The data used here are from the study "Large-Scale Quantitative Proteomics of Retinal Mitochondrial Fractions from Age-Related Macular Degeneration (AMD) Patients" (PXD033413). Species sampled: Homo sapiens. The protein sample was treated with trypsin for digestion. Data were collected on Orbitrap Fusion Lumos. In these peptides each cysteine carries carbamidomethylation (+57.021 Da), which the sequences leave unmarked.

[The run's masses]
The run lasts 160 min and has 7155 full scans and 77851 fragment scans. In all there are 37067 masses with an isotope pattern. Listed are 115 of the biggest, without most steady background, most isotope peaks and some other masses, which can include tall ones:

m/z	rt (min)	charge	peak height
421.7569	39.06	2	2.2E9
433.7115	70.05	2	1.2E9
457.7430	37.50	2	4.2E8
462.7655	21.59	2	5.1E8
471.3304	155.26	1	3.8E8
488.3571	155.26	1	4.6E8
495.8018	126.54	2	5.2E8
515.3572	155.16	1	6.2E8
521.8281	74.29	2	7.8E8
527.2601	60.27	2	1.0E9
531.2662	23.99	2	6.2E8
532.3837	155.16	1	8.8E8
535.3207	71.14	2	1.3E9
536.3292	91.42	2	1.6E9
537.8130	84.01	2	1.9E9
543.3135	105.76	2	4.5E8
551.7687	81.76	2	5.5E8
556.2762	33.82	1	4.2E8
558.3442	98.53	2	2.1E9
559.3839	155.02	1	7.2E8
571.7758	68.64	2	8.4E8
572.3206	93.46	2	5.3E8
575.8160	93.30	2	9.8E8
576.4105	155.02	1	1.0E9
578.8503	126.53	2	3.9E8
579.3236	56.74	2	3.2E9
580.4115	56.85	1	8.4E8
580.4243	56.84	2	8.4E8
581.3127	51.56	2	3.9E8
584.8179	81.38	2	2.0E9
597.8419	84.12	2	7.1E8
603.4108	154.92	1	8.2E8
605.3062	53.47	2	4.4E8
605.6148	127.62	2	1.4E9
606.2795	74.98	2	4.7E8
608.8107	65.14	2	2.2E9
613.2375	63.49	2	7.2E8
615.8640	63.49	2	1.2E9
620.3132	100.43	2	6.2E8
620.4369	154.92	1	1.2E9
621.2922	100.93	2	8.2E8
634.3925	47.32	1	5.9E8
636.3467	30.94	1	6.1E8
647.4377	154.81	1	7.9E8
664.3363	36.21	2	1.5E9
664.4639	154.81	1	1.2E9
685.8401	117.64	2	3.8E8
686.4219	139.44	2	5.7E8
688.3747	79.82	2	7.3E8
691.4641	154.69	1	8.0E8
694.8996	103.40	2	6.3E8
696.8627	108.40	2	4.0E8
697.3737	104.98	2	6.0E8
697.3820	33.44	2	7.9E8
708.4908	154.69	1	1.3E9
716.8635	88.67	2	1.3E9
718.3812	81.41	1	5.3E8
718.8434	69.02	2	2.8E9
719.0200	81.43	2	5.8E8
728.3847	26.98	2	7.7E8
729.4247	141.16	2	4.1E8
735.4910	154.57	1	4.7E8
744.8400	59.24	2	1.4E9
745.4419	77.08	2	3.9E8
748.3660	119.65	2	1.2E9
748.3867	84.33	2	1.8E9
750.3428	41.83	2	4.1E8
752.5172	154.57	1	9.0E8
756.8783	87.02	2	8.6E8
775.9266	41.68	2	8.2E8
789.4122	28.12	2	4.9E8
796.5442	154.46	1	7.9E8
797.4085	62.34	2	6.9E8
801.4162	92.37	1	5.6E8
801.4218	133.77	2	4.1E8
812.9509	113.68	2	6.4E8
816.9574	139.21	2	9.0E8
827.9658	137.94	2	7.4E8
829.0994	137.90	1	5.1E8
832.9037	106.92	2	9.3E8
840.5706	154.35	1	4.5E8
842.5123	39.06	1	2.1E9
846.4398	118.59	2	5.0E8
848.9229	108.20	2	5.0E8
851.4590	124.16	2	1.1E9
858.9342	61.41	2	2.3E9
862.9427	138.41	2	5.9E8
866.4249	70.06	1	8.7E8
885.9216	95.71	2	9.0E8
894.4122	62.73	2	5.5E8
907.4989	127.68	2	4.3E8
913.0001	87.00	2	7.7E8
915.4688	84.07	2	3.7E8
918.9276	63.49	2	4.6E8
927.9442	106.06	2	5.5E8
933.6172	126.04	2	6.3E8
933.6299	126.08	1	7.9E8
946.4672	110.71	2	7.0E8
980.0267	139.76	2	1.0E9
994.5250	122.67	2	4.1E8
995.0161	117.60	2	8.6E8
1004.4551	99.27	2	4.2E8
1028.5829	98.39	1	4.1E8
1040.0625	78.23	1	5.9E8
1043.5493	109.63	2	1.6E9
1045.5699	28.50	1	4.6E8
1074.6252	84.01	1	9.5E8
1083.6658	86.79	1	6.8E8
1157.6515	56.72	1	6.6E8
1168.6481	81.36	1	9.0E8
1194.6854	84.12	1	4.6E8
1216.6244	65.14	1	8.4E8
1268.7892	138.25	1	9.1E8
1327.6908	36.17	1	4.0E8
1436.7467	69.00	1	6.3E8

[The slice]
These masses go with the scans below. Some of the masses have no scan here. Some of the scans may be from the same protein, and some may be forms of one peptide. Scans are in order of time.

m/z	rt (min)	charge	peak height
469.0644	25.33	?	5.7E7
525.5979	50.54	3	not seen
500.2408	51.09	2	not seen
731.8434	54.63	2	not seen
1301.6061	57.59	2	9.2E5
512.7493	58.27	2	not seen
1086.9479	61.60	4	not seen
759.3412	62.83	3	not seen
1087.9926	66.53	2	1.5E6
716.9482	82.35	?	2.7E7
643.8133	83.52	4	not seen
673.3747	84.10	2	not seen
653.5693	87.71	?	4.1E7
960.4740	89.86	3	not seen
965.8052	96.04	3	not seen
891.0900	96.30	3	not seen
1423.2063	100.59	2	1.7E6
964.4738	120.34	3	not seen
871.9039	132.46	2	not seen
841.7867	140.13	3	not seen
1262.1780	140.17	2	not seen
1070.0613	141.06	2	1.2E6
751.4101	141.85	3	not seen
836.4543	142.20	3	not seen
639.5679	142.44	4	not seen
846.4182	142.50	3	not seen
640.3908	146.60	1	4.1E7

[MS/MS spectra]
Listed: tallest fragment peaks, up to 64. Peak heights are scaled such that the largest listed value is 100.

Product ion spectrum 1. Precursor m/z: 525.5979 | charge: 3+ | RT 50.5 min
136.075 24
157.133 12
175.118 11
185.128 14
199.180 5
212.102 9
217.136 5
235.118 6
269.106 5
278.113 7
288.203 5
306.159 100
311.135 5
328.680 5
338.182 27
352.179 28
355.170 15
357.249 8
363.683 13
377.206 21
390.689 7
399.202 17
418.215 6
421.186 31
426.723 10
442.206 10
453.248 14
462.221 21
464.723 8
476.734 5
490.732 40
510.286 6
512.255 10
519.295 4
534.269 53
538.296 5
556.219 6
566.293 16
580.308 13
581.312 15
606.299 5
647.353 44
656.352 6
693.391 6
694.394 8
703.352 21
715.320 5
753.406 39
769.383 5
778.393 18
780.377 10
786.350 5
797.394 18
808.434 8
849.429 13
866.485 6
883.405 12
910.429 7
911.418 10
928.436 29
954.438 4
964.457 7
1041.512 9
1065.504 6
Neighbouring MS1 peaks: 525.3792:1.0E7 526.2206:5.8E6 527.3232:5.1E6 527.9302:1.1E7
Peak annotations: 175.118 y(1) | 306.159 y(2) | 421.186 y(3) | 534.269 y(4) | 647.353 y(5) | 778.393 y(6) | 849.429 y(7) | 964.457 y(8) | 1065.504 y(9) | 510.286 b(4) | 363.683 b(6)^2 | 797.394 b(7) | 399.202 b(7)^2 | 928.436 b(8) | 464.723 b(8)^2 | 1041.512 b(9) | 355.170 b(6)-NH3^2 | 780.377 b(7)-NH3 | 390.689 b(7)-NH3^2 | 910.429 b(8)-H2O | 911.418 b(8)-NH3 | 512.255 b(9)-H2O^2 | 269.106 internal-MH
Best candidate: KIMHTDAMIIDMR - 0.99

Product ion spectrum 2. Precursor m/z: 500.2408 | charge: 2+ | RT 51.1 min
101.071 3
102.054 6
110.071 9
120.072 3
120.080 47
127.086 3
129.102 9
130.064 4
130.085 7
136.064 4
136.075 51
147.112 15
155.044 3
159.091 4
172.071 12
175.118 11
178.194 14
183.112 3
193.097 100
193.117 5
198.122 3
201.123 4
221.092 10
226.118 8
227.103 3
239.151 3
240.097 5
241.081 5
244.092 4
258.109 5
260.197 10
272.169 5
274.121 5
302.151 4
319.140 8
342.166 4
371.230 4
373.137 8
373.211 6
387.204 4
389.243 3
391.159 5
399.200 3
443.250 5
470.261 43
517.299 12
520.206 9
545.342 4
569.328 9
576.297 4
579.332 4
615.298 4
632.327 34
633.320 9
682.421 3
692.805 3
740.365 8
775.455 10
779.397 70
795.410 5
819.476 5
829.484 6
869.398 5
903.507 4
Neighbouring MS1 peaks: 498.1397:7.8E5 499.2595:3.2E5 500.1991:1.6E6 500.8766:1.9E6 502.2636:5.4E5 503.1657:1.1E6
Peak annotations: 147.112 y(1) | 260.197 y(2) | 389.243 y(3) | 517.299 y(4) | 632.327 y(5) | 779.397 y(6) | 221.092 b(2) | 129.102 y(1)-H2O | 130.085 y(1)-NH3 | 371.230 y(3)-H2O | 615.298 y(5)-NH3 | 193.097 a(2) | 240.097 internal-QE-H2O | 244.092 internal-DQ | 258.109 internal-QE | 373.137 internal-DQE | 391.159 internal-FDQ | 520.206 internal-FDQE | 101.071 Q immonium | 102.054 E immonium | 120.080 F immonium | 136.075 Y immonium
Best candidate: GYFDQELK - 0.99

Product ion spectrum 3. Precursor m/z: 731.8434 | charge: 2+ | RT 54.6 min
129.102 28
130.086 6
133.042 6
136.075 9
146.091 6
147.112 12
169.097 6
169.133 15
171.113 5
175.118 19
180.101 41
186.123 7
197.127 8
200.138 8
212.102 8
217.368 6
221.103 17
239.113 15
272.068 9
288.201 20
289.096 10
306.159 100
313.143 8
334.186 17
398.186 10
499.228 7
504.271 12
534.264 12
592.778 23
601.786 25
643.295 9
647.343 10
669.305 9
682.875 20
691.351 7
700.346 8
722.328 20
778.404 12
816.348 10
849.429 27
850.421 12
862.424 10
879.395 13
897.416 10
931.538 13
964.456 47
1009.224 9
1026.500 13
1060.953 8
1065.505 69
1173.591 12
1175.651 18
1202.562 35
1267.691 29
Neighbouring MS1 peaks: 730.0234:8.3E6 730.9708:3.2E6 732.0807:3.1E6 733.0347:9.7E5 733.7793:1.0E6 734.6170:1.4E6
Against scan 1, the neutral mass is about 112.10 Da lighter. The peaks in common include that scan's y(1), y(2), y(4), y(5), y(6), y(7), y(8) and y(9). Moved by the same mass: that scan's b(4) to 398.186 (b(3) here), b(8) to 816.348 (b(7) here).
Peak annotations: 175.118 y(1) | 306.159 y(2) | 534.264 y(4) | 647.343 y(5) | 778.404 y(6) | 849.429 y(7) | 964.456 y(8) | 1065.505 y(9) | 1202.562 y(10) | 601.786 y(10)^2 | 398.186 b(3) | 499.228 b(4) | 816.348 b(7) | 592.778 y(10)-H2O^2 | 197.127 b(2)-CH4SO | 334.186 b(3)-CH4SO | 221.103 internal-HT-H2O | 239.113 internal-HT
Best candidate: IM(+15.99)HTDAMIIDMR - 0.99

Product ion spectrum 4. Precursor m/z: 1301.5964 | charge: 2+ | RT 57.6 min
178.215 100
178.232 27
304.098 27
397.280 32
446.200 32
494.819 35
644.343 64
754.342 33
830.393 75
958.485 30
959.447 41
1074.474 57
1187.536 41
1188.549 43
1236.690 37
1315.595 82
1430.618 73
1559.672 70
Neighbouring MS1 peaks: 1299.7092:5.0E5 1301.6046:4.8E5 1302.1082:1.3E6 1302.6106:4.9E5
Peak annotations: 644.343 y(6) | 830.393 y(8) | 959.447 y(9) | 1074.474 y(10) | 1187.536 y(11) | 1315.595 y(13) | 1430.618 y(14) | 1559.672 y(15) | 1188.549 y(11) iso1
Best candidate: ILGGPAYDQQEDGALDEGEGPQSQK - 0.90

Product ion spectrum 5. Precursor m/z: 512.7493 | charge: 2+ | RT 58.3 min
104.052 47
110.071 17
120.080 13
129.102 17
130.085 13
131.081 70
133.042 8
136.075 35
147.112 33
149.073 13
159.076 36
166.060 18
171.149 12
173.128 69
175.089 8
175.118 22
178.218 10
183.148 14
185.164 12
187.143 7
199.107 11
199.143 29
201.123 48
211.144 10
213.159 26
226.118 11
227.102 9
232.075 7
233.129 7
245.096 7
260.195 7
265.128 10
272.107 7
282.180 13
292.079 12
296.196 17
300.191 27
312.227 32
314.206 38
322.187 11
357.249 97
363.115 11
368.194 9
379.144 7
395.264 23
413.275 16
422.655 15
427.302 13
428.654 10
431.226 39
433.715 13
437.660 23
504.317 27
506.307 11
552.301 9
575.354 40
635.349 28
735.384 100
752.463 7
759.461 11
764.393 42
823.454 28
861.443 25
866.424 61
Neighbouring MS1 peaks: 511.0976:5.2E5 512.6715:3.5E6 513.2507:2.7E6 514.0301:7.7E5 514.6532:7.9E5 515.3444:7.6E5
Peak annotations: 147.112 y(1) | 260.195 y(2) | 357.249 y(3) | 504.317 y(4) | 575.354 y(5) | 735.384 y(6) | 368.194 y(6)^2 | 866.424 y(7) | 433.715 y(7)^2 | 159.076 b(2) | 129.102 y(1)-H2O | 130.085 y(1)-NH3 | 272.107 b(3)-H2O | 131.081 a(2) | 363.115 internal-AMC | 379.144 internal-CAF | 104.052 M immonium | 120.080 F immonium | 133.042 C(cam) immonium
Best candidate: SAMCAFPIK - 0.99
Probable second peptide in the scan: YPEEFALR (2+), giving 175.118 y(1) | 506.307 y(4) | 635.349 y(5) | 764.393 y(6) | 861.443 y(7)

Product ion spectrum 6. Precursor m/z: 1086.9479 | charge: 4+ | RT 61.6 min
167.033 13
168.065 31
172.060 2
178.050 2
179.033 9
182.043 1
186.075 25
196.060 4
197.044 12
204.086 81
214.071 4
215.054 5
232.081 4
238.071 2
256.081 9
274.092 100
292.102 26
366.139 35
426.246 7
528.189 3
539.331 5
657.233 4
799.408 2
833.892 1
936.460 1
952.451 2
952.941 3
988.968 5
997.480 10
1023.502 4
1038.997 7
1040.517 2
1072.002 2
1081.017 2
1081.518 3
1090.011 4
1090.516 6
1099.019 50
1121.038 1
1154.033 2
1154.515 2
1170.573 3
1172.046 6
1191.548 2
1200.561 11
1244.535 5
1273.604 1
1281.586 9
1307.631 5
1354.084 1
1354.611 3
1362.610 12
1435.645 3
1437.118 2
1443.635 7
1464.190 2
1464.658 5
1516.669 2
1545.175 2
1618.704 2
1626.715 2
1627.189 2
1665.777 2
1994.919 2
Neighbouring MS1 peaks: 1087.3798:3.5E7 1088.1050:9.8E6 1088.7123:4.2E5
Peak annotations: 426.246 y(4) | 539.331 y(5) | 799.408 y(7) | 936.460 y(8) | 1023.502 y(9) | 1170.573 y(10) | 1307.631 y(11) | 1665.777 b(14) | 168.065 HexNAc-2H2O oxonium | 186.075 HexNAc-H2O oxonium | 204.086 HexNAc oxonium | 274.092 NeuAc-H2O oxonium | 292.102 NeuAc oxonium | 366.139 HexHexNAc oxonium | 528.189 Hex2HexNAc oxonium | 657.233 HexHexNAcNeuAc oxonium | 997.480 Y0^2 | 1099.019 Y1^2 | 1172.046 Y1+Fuc^2 | 1200.561 Y2^2 | 1273.604 Y2+Fuc^2 | 1281.586 Y3^2 | 1362.610 Y4^2 | 1443.635 Y5^2
Best candidate: TN(+2350.83)ITQEHFSHMELPGPR - 0.90

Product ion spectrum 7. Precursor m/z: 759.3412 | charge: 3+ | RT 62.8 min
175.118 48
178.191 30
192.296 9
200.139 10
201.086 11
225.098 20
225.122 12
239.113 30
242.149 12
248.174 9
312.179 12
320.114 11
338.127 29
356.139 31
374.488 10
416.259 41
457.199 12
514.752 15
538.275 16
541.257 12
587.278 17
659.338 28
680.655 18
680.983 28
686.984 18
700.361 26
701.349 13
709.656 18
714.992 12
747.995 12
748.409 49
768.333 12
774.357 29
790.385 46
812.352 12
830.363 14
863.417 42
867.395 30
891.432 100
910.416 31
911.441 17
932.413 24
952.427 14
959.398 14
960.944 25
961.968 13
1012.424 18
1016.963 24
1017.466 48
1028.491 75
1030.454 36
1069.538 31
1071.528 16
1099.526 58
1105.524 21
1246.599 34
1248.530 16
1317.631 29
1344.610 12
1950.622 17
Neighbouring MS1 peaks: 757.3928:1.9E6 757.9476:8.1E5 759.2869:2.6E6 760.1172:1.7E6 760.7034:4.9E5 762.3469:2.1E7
Peak annotations: 175.118 y(1) | 416.259 y(3) | 659.338 y(5) | 790.385 y(6) | 891.432 y(7) | 1028.491 y(8) | 514.752 y(8)^2 | 1099.526 y(9) | 1246.599 y(10) | 1317.631 y(11) | 910.416 y(17)^2 | 960.944 y(18)^2 | 356.139 b(3) | 959.398 b(10) | 1248.530 b(13) | 541.257 y(9)-H2O^2 | 952.427 y(18)-NH3^2 | 338.127 b(3)-H2O | 1012.424 b(11)-H2O | 201.086 internal-AE | 225.098 internal-SH | 239.113 internal-HT | 242.149 internal-LQ
Best candidate: MSHTSGSAAEAFAHTMQDLQR - 0.99

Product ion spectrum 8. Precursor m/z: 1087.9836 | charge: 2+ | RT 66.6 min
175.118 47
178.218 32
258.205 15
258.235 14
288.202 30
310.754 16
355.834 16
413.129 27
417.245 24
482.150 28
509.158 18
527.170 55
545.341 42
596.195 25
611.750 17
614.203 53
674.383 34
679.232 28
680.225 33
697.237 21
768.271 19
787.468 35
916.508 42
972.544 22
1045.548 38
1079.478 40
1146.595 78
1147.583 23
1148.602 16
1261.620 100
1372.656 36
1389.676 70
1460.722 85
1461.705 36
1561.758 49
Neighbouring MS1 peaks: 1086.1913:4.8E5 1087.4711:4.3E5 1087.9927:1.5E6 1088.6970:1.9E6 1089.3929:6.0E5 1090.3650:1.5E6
Peak annotations: 175.118 y(1) | 288.202 y(2) | 417.245 y(3) | 545.341 y(4) | 674.383 y(5) | 787.468 y(6) | 916.508 y(7) | 1045.548 y(8) | 1146.595 y(9) | 1261.620 y(10) | 1389.676 y(11) | 1460.722 y(12) | 1561.758 y(13) | 413.129 b(4) | 527.170 b(5) | 614.203 b(6) | 1372.656 y(11)-NH3 | 509.158 b(5)-H2O | 596.195 b(6)-H2O | 697.237 b(7)-H2O | 768.271 b(8)-H2O | 1079.478 precursor-NH3^2
Best candidate: (-17.03)-QGEDNSTAQDTEELEKEIR - 0.99

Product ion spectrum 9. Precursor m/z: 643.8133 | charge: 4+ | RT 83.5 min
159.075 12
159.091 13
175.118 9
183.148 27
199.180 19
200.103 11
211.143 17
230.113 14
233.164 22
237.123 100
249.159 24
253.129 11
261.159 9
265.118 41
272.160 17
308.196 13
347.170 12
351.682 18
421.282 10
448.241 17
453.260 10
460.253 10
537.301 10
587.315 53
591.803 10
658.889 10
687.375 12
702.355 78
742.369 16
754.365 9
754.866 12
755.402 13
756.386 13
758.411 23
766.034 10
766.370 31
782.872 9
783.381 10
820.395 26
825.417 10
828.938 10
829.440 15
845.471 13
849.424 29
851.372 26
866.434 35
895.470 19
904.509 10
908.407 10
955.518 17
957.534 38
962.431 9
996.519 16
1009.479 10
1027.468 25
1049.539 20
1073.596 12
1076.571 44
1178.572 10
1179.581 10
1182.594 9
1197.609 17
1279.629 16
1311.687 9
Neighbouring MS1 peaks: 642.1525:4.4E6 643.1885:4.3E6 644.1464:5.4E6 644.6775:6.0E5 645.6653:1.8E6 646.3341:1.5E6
Peak annotations: 175.118 y(1) | 460.253 y(4) | 687.375 y(6) | 758.411 y(7) | 895.470 y(8) | 448.241 y(8)^2 | 996.519 y(9) | 1182.594 y(10) | 591.803 y(10)^2 | 756.386 y(13)^2 | 849.424 y(15)^2 | 962.431 b(8) | 159.091 W immonium
Best candidate: (+27.99)-IYSRPDDSVSELWTHAQVVGER - 0.40; else IYS(+27.99)RPDDSVSELWTHAQVVGER - 0.30; else IYSRPDDS(+27.99)VSELWTHAQVVGER - 0.15; else none of these - 0.15
Too few site-determining ions to place the modification firmly.

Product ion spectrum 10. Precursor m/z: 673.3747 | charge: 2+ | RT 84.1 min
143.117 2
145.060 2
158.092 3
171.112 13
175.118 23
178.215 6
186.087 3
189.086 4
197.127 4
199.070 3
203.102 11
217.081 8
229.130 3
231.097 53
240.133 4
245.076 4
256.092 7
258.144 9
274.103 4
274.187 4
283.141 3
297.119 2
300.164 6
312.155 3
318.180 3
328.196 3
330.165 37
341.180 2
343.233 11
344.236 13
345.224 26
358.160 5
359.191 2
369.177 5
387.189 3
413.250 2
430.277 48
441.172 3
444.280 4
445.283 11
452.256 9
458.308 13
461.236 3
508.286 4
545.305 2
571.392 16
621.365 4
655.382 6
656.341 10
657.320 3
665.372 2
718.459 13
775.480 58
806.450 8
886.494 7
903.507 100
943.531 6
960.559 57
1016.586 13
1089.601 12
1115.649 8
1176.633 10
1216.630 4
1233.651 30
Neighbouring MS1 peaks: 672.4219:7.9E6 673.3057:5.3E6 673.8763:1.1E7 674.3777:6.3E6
Peak annotations: 175.118 y(1) | 508.286 y(4) | 621.365 y(5) | 806.450 y(7) | 903.507 y(8) | 452.256 y(8)^2 | 1016.586 y(9) | 1115.649 y(10) | 231.097 b(2) | 330.165 b(3) | 158.092 y(1)-NH3 | 312.155 b(3)-H2O | 203.102 a(2) | 283.141 internal-PGQ
Best candidate: TEVLPGQLGYLR - 0.90; else TEVLPGQLYGLR - 0.10
Two adjacent residues could be the other way round.
Probable second peptide in the scan: IGSEGQGFLIAVR (2+), giving 171.112 b(2) | 258.144 b(3) | 274.187 y(2) | 345.224 y(3) | 387.189 b(4) | 458.308 y(4) | 571.392 y(5) | 718.459 y(6) | 775.480 y(7) | 960.559 y(9) | 1089.601 y(10) | 1176.633 y(11) | 1233.651 y(12)

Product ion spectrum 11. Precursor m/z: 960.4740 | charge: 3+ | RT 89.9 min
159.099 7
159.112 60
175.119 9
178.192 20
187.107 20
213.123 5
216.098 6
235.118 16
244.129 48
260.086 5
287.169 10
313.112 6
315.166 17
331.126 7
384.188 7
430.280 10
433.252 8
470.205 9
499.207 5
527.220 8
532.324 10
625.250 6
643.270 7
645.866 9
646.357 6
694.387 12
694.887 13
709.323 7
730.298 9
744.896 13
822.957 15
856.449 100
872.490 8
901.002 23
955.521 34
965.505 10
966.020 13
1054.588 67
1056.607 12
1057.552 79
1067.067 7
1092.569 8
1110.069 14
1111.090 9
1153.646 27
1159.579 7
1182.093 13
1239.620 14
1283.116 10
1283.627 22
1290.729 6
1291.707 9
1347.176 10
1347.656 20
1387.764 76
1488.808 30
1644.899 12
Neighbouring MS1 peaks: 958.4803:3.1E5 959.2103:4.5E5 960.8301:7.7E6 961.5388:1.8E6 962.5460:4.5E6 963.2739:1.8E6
Peak annotations: 175.119 y(1) | 430.280 y(4) | 856.449 y(8) | 955.521 y(9) | 1054.588 y(10) | 1153.646 y(11) | 1290.729 y(12) | 645.866 y(12)^2 | 1387.764 y(13) | 694.387 y(13)^2 | 1488.808 y(14) | 1644.899 y(16) | 822.957 y(16)^2 | 872.490 y(17)^2 | 901.002 y(18)^2 | 965.505 y(19)^2 | 1110.069 y(21)^2 | 1182.093 y(23)^2 | 1239.620 y(24)^2 | 1283.116 y(25)^2 | 1347.176 y(27)^2 | 187.107 b(2) | 244.129 b(3) | 315.166 b(4) | 1057.552 y(20)-H2O^2 | 384.188 b(5)-H2O | 499.207 b(6)-H2O | 643.270 b(8)-H2O | 730.298 b(9)-H2O | 159.112 a(2) | 287.169 a(4) | 216.098 internal-GAS | 235.118 internal-PH | 260.086 internal-SDG | 331.126 internal-GASD | 433.252 internal-PHVV | 532.324 internal-PHVVV | 694.887 y(13)^2 iso1 | 1283.627 y(25)^2 iso1
Best candidate: SVGASDGSSW(+15.99)EGVGVTPHVVVPAEEALAR - 0.75; else none of these - 0.25

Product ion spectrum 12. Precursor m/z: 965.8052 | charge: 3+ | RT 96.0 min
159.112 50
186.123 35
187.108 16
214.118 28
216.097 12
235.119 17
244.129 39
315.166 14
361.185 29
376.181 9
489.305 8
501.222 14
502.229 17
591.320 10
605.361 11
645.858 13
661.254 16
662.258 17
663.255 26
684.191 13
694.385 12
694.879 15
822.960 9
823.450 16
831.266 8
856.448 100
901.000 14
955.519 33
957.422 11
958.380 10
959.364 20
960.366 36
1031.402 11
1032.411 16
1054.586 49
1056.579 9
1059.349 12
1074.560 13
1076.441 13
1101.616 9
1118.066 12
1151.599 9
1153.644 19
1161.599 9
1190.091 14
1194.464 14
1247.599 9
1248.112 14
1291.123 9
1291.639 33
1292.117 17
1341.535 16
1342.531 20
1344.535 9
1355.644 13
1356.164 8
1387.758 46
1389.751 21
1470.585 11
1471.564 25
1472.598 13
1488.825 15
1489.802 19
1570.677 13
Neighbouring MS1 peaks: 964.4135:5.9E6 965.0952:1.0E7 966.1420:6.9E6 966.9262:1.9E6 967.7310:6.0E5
Peak annotations: 856.448 y(8) | 955.519 y(9) | 1054.586 y(10) | 1153.644 y(11) | 645.858 y(12)^2 | 1387.758 y(13) | 694.385 y(13)^2 | 1488.825 y(14) | 822.960 y(16)^2 | 901.000 y(18)^2 | 1074.560 y(20)^2 | 1118.066 y(21)^2 | 1161.599 y(22)^2 | 1190.091 y(23)^2 | 1247.599 y(24)^2 | 1291.123 y(25)^2 | 187.108 b(2) | 244.129 b(3) | 315.166 b(4) | 159.112 a(2) | 214.118 internal-GVG | 216.097 internal-GAS | 235.119 internal-PH
Best candidate: SVGASDGSSW(+31.99)EGVGVTPHVVVPAEEALAR - 0.85; else none of these - 0.15

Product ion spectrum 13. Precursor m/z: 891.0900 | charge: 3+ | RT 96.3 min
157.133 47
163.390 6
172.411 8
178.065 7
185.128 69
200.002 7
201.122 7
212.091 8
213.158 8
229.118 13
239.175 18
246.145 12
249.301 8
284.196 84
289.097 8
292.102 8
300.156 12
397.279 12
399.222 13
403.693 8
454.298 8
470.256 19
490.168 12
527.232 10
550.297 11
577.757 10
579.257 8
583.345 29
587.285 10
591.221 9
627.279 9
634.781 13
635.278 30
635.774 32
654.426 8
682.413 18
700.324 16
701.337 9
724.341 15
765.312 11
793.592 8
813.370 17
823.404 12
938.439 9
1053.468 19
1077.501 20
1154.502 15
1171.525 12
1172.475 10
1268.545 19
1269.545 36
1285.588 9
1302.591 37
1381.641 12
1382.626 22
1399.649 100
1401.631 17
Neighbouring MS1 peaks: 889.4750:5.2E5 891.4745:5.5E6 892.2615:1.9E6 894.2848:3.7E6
Peak annotations: 246.145 y(2) | 813.370 y(7) | 1302.591 y(11) | 1399.649 y(12) | 700.324 y(12)^2 | 185.128 b(2) | 284.196 b(3) | 397.279 b(4) | 454.298 b(5) | 583.345 b(6) | 682.413 b(7) | 229.118 y(2)-NH3 | 1381.641 y(12)-H2O | 1382.626 y(12)-NH3 | 157.133 a(2) | 201.122 internal-VT | 213.158 internal-LV | 289.097 internal-CQ | 300.156 internal-IGE | 399.222 internal-VIGE | 724.341 internal-PPQTYH
Best candidate: ALVIGEVTSGGCQPPQTYHVDDTNL - 0.90

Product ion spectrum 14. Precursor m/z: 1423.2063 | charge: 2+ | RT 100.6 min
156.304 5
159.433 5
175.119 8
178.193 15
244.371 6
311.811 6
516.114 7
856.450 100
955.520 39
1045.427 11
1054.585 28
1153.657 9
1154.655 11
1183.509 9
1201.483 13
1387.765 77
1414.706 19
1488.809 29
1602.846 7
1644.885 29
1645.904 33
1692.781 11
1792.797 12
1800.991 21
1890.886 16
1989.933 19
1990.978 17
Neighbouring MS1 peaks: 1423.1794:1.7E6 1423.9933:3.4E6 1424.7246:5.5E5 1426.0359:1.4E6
Peak annotations: 175.119 y(1) | 856.450 y(8) | 955.520 y(9) | 1054.585 y(10) | 1153.657 y(11) | 1387.765 y(13) | 1488.809 y(14) | 1644.885 y(16) | 1800.991 y(18) | 1045.427 b(11) | 1692.781 b(18) | 1890.886 b(20) | 1989.933 b(21) | 1183.509 b(13)-H2O | 1414.706 precursor-NH3^2 | 1154.655 y(11) iso1
Best candidate: SVGASD(-18.01)GSSWEGVGVTPHVVVPAEEALAR - 0.15; else SVGAS(-18.01)DGSSWEGVGVTPHVVVPAEEALAR - 0.05; else SVGASDGS(-18.01)SWEGVGVTPHVVVPAEEALAR - 0.05; else SVGASDGSS(-18.01)WEGVGVTPHVVVPAEEALAR - 0.05; else none of these - 0.70
Too few site-determining ions to place the modification firmly.

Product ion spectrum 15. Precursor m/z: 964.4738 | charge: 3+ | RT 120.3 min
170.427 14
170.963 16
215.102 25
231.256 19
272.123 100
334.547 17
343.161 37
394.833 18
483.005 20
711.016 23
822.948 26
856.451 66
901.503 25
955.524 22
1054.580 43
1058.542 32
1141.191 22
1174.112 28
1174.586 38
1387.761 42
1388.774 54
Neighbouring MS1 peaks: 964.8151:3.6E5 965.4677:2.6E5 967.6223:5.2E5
Peak annotations: 856.451 y(8) | 955.524 y(9) | 1054.580 y(10) | 1387.761 y(13) | 822.948 y(16)^2 | 1058.542 y(20)^2 | 1174.112 y(23)^2 | 215.102 b(2) | 272.123 b(3) | 343.161 b(4) | 1388.774 y(13) iso1
Best candidate: (+27.99)-SVGASDGSSWEGVGVTPHVVVPAEEALAR - 0.35; else S(+27.99)VGASDGSSWEGVGVTPHVVVPAEEALAR - 0.05; else none of these - 0.60
Too few site-determining ions to place the modification firmly.

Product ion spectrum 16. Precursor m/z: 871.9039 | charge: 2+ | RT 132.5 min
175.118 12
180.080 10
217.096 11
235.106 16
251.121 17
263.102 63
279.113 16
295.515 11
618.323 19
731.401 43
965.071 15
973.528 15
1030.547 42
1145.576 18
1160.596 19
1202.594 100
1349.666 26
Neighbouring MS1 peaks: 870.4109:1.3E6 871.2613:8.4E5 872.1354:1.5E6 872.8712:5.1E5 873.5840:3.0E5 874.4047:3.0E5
Peak annotations: 175.118 y(1) | 618.323 y(5) | 731.401 y(6) | 973.528 y(8) | 1030.547 y(9) | 1145.576 y(10) | 1202.594 y(11) | 1349.666 y(12) | 263.102 b(2) | 235.106 a(2) | 251.121 internal-MF-CO | 279.113 internal-MF
Best candidate: FDMFGDGELLTQVS(+27.99)R - 0.60; else FDMFGDGELLT(+27.99)QVSR - 0.25
Too few site-determining ions to place the modification firmly.

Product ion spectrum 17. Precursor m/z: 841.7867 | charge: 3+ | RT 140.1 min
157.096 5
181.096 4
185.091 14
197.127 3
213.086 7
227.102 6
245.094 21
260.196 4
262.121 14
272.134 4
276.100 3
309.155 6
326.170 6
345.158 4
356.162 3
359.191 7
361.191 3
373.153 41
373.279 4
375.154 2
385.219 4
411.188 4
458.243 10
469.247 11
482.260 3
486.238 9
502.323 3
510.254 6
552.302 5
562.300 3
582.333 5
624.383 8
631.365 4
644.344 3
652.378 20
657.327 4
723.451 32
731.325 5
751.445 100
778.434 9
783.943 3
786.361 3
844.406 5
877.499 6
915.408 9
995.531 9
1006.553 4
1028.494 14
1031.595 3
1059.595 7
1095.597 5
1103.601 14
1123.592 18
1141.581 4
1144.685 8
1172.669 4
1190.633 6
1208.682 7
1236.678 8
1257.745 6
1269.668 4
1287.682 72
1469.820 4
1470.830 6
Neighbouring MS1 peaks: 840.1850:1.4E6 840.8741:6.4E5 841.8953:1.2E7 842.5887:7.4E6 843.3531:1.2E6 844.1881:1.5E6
Peak annotations: 260.196 y(2) | 373.279 y(3) | 502.323 y(4) | 631.365 y(5) | 778.434 y(6) | 877.499 y(7) | 1006.553 y(8) | 1103.601 y(9) | 552.302 y(9)^2 | 1190.633 y(10) | 1287.682 y(11) | 644.344 y(11)^2 | 272.134 b(2) | 385.219 b(3) | 652.378 b(6) | 751.445 b(7) | 995.531 b(9) | 1123.592 b(10) | 562.300 b(10)^2 | 1236.678 b(11) | 1269.668 y(11)-H2O | 1059.595 b(10)-CH4SO | 624.383 a(6) | 723.451 a(7) | 1095.597 a(10) | 1208.682 a(11) | 157.096 internal-PS-CO | 185.091 internal-PS | 197.127 internal-VP | 227.102 internal-PE | 245.094 internal-PM(+15.99) | 276.100 internal-M(+15.99)Q | 326.170 internal-PEV | 373.153 internal-PM(+15.99)Q | 411.188 internal-PSPE | 486.238 internal-PM(+15.99)QI | 510.254 internal-PSPEV | 657.327 internal-PSPEVF | 731.325 internal-PEVFEE
Best candidate: DRIPGIVPM(+15.99)QIPSPEVFEELIK - 0.99

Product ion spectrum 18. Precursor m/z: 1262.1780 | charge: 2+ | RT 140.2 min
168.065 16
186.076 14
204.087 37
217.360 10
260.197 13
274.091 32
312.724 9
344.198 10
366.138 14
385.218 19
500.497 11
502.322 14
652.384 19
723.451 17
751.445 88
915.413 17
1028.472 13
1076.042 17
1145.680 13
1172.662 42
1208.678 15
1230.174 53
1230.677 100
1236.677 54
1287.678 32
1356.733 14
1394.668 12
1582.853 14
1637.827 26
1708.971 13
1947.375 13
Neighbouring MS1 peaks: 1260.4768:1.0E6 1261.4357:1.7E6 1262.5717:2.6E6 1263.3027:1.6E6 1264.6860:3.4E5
Same neutral mass as scan 17, in a different charge state and at about the same time. Shared peaks include scan 17's b(3), b(6), b(7), b(11), y(2), y(4) and y(11).
Peak annotations: 260.197 y(2) | 502.322 y(4) | 1287.678 y(11) | 385.218 b(3) | 652.384 b(6) | 751.445 b(7) | 1236.677 b(11) | 1076.042 b(19)^2 | 1582.853 b(15)-CH4SO | 723.451 a(7) | 1208.678 a(11) | 1230.174 precursor-CH4SO^2 | 1230.677 precursor-CH4SO^2 iso1
Best candidate: DRIPGIVPM(+15.99)QIPSPEVFEELIK - 0.90

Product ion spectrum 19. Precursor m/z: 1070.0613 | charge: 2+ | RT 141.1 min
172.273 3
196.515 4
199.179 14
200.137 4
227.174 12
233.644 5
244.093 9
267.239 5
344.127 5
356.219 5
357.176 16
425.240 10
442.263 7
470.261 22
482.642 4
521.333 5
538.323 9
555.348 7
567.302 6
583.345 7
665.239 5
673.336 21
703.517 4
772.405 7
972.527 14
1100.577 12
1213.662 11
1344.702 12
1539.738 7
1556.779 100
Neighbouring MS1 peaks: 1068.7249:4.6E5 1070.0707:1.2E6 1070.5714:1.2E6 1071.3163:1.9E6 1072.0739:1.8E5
Peak annotations: 673.336 y(6) | 772.405 y(7) | 972.527 y(9) | 1100.577 y(10) | 1213.662 y(11) | 1344.702 y(12) | 1556.779 y(14) | 227.174 b(2) | 356.219 b(3) | 470.261 b(4) | 583.345 b(5) | 199.179 a(2) | 442.263 a(4) | 555.348 a(5) | 244.093 internal-EN | 344.127 internal-PDM | 357.176 internal-LEN
Best candidate: LLENIPDMLQSLVGQQNAR - 0.99

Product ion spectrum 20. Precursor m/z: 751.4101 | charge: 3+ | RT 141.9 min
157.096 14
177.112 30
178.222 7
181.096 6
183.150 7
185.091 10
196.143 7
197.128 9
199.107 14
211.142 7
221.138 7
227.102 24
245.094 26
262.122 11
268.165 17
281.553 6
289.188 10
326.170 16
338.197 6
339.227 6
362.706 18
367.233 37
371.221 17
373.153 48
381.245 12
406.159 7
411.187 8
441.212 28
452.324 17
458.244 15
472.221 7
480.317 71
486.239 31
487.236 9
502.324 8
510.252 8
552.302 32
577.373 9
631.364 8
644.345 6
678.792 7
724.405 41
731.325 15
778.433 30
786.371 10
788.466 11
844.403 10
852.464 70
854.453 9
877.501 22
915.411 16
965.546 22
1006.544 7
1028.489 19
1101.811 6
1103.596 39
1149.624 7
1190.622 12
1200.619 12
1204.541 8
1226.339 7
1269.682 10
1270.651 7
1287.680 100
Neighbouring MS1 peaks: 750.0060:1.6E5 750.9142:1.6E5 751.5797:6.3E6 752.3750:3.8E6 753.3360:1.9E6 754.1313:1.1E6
Relative to scan 17, this peptide measures about 271.13 Da lighter. Recurring here: scan 17's y(6), y(7), y(8), y(9), y(9)^2, y(10), y(11) and y(11)^2. Shifted by that mass: that scan's b(6) to 381.245 (b(4) here), b(7) to 480.317 (b(5) here), b(9) to 724.405 (b(7) here), b(10) to 852.464 (b(8) here), b(11) to 965.546 (b(9) here).
Peak annotations: 502.324 y(4) | 631.364 y(5) | 778.433 y(6) | 877.501 y(7) | 1006.544 y(8) | 1103.596 y(9) | 552.302 y(9)^2 | 1190.622 y(10) | 1287.680 y(11) | 644.345 y(11)^2 | 211.142 b(2) | 268.165 b(3) | 381.245 b(4) | 480.317 b(5) | 577.373 b(6) | 724.405 b(7) | 852.464 b(8) | 965.546 b(9) | 1149.624 b(11) | 1270.651 y(11)-NH3 | 788.466 b(8)-CH4SO | 183.150 a(2) | 452.324 a(5) | 157.096 internal-PS-CO | 185.091 internal-PS | 197.128 internal-VP | 199.107 internal-PE-CO | 227.102 internal-PE | 245.094 internal-PM(+15.99) | 326.170 internal-PEV | 367.233 internal-PGIV | 373.153 internal-PM(+15.99)Q | 406.159 internal-FEE | 411.187 internal-PSPE | 472.221 internal-VPM(+15.99)Q | 486.239 internal-PM(+15.99)QI | 510.252 internal-PSPEV | 731.325 internal-PEVFEE
Best candidate: IPGIVPM(+15.99)QIPSPEVFEELIK - 0.98

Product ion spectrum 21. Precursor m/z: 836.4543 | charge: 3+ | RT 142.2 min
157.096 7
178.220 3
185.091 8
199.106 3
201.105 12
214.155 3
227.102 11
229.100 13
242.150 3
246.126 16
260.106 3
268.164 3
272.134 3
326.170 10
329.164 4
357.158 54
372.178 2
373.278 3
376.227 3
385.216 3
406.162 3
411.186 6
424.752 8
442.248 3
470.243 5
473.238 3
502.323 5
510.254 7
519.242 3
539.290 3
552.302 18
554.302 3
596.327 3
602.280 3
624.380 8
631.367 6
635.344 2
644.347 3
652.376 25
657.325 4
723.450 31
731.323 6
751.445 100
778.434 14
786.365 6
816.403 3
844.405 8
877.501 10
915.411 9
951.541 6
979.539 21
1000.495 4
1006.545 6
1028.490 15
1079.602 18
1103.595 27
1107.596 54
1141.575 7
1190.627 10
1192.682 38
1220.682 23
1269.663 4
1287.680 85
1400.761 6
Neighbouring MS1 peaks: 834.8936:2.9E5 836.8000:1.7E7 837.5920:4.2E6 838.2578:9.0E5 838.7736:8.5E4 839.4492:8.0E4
Against scan 17, the neutral mass is about 16.00 Da lighter. Recurring here: scan 17's y(6), y(7), y(8), y(9), y(9)^2, y(10), y(11) and y(11)^2. Moved by the same mass, divided by the ion's charge: that scan's b(9) to 979.539, b(10) to 1107.596, b(10)^2 to 554.302, b(11) to 1220.682.
Peak annotations: 373.278 y(3) | 502.323 y(4) | 631.367 y(5) | 778.434 y(6) | 877.501 y(7) | 1006.545 y(8) | 1103.595 y(9) | 552.302 y(9)^2 | 1190.627 y(10) | 1287.680 y(11) | 644.347 y(11)^2 | 1400.761 y(12) | 272.134 b(2) | 385.216 b(3) | 539.290 b(5) | 652.376 b(6) | 751.445 b(7) | 376.227 b(7)^2 | 424.752 b(8)^2 | 979.539 b(9) | 1107.596 b(10) | 554.302 b(10)^2 | 1220.682 b(11) | 1269.663 y(11)-H2O | 635.344 b(6)-NH3 | 624.380 a(6) | 723.450 a(7) | 951.541 a(9) | 1079.602 a(10) | 1192.682 a(11) | 157.096 internal-PS-CO | 185.091 internal-PS | 199.106 internal-PE-CO | 201.105 internal-PM-CO | 214.155 internal-QI-CO | 227.102 internal-PE | 229.100 internal-PM | 242.150 internal-QI | 260.106 internal-MQ | 268.164 internal-IPG | 326.170 internal-PEV | 357.158 internal-PMQ | 372.178 internal-EEL | 406.162 internal-FEE | 411.186 internal-PSPE | 470.243 internal-PMQI | 473.238 internal-PEVF | 510.254 internal-PSPEV | 519.242 internal-FEEL | 602.280 internal-PEVFE | 657.325 internal-PSPEVF | 731.323 internal-PEVFEE
Best candidate: DRIPGIVPMQIPSPEVFEELIK - 0.99

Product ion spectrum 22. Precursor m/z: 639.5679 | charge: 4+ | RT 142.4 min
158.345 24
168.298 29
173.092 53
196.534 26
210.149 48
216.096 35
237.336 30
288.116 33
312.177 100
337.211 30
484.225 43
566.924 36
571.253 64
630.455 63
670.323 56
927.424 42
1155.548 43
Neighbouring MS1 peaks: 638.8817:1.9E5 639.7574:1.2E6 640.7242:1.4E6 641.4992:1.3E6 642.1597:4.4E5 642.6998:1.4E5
Peak annotations: 312.177 y(2) | 484.225 y(4) | 571.253 y(5) | 670.323 y(6) | 927.424 y(8) | 1155.548 y(10) | 173.092 b(2) | 216.096 internal-SQ | 288.116 internal-TAD
Best candidate: TAVDLESLASQLTADLQEVSGDHR - 0.90

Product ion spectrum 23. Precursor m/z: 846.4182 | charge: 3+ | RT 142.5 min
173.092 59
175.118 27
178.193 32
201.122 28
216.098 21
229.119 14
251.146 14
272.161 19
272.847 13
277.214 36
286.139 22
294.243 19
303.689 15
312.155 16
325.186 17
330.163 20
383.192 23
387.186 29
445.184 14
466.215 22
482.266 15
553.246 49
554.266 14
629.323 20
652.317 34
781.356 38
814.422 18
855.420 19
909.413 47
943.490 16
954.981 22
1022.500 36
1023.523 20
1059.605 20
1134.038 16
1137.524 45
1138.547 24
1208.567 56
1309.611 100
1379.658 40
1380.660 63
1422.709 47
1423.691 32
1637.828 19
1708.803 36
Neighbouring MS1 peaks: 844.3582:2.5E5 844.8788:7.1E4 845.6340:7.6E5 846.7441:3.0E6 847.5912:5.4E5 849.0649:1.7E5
Against scan 22, the neutral mass is about 18.01 Da lighter. Shared peaks include that scan's b(2). Moved by the same mass: that scan's y(4) to 466.215, y(5) to 553.246, y(6) to 652.317, y(8) to 909.413, y(10) to 1137.524.
Peak annotations: 175.118 y(1) | 466.215 y(4) | 553.246 y(5) | 652.317 y(6) | 781.356 y(7) | 909.413 y(8) | 1022.500 y(9) | 1137.524 y(10) | 1208.567 y(11) | 1309.611 y(12) | 1422.709 y(13) | 1708.803 y(16) | 954.981 y(18)^2 | 173.092 b(2) | 272.161 b(3) | 387.186 b(4) | 482.266 b(5)-H2O | 201.122 internal-SL | 216.098 internal-SQ | 229.119 internal-DL | 286.139 internal-AVD | 312.155 internal-LES-H2O | 330.163 internal-LES
Best candidate: TAVDLESLASQLTADLQEVSGD(-18.01)HR - 0.85; else none of these - 0.15

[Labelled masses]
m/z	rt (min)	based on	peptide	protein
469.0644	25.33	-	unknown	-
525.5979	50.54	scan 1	KIMHTDAMIIDMR	RBP3
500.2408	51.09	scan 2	GYFDQELK	MRPL49
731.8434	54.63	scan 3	IM(+15.99)HTDAMIIDMR	RBP3
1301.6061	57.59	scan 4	ILGGPAYDQQEDGALDEGEGPQSQK	SNX25
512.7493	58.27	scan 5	SAMCAFPIK	MET
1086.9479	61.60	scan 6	TN(+2350.83)ITQEHFSHMELPGPR	RBP3
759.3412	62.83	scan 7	MSHTSGSAAEAFAHTMQDLQR	RBP3
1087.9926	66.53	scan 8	(-17.03)-QGEDNSTAQDTEELEKEIR	MTDH
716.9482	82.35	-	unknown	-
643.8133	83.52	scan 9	(+27.99)-IYSRPDDSVSELWTHAQVVGER (site uncertain)	RBP3
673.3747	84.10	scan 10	TEVLPGQLGYLR	RBP3
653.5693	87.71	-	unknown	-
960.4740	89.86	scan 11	SVGASDGSSW(+15.99)EGVGVTPHVVVPAEEALAR (uncertain)	RBP3, if the peptide is right
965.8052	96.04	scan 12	SVGASDGSSW(+31.99)EGVGVTPHVVVPAEEALAR	RBP3
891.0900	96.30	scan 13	ALVIGEVTSGGCQPPQTYHVDDTNL	RBP3
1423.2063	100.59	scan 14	SVGASD(-18.01)GSSWEGVGVTPHVVVPAEEALAR (only a guess)	RBP3, if the peptide is right
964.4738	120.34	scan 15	(+27.99)-SVGASDGSSWEGVGVTPHVVVPAEEALAR (only a guess)	RBP3, if the peptide is right
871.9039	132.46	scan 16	FDMFGDGELLTQVS(+27.99)R (site uncertain)	RBP3
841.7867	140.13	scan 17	DRIPGIVPM(+15.99)QIPSPEVFEELIK	RBP3
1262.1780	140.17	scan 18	DRIPGIVPM(+15.99)QIPSPEVFEELIK	RBP3
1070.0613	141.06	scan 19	LLENIPDMLQSLVGQQNAR	SNX25
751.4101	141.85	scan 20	IPGIVPM(+15.99)QIPSPEVFEELIK	RBP3
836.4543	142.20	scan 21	DRIPGIVPMQIPSPEVFEELIK	RBP3
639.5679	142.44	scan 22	TAVDLESLASQLTADLQEVSGDHR	RBP3
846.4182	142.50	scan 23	TAVDLESLASQLTADLQEVSGD(-18.01)HR	RBP3
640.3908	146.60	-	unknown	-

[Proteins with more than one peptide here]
- Scans 1, 3, 6, 7, 9, 10, 12, 13, 16, 17, 18, 20, 21, 22 and 23: 12 peptides of Retinol-binding protein 3 (RBP3, P10745). These scans cover residues 514-530, 675-698, 736-747, 844-864, 1009-1030, 1047-1061, 1070-1082, 1111-1132, 1164-1188 and 1197-1225 of its 1247 residues. Scans 11, 14 and 15 may belong here too.
- Scans 4 and 19: 2 peptides of Sorting nexin-25 (SNX25, Q9H3E2). These scans cover residues 260-284 and 775-793 of its 840 residues.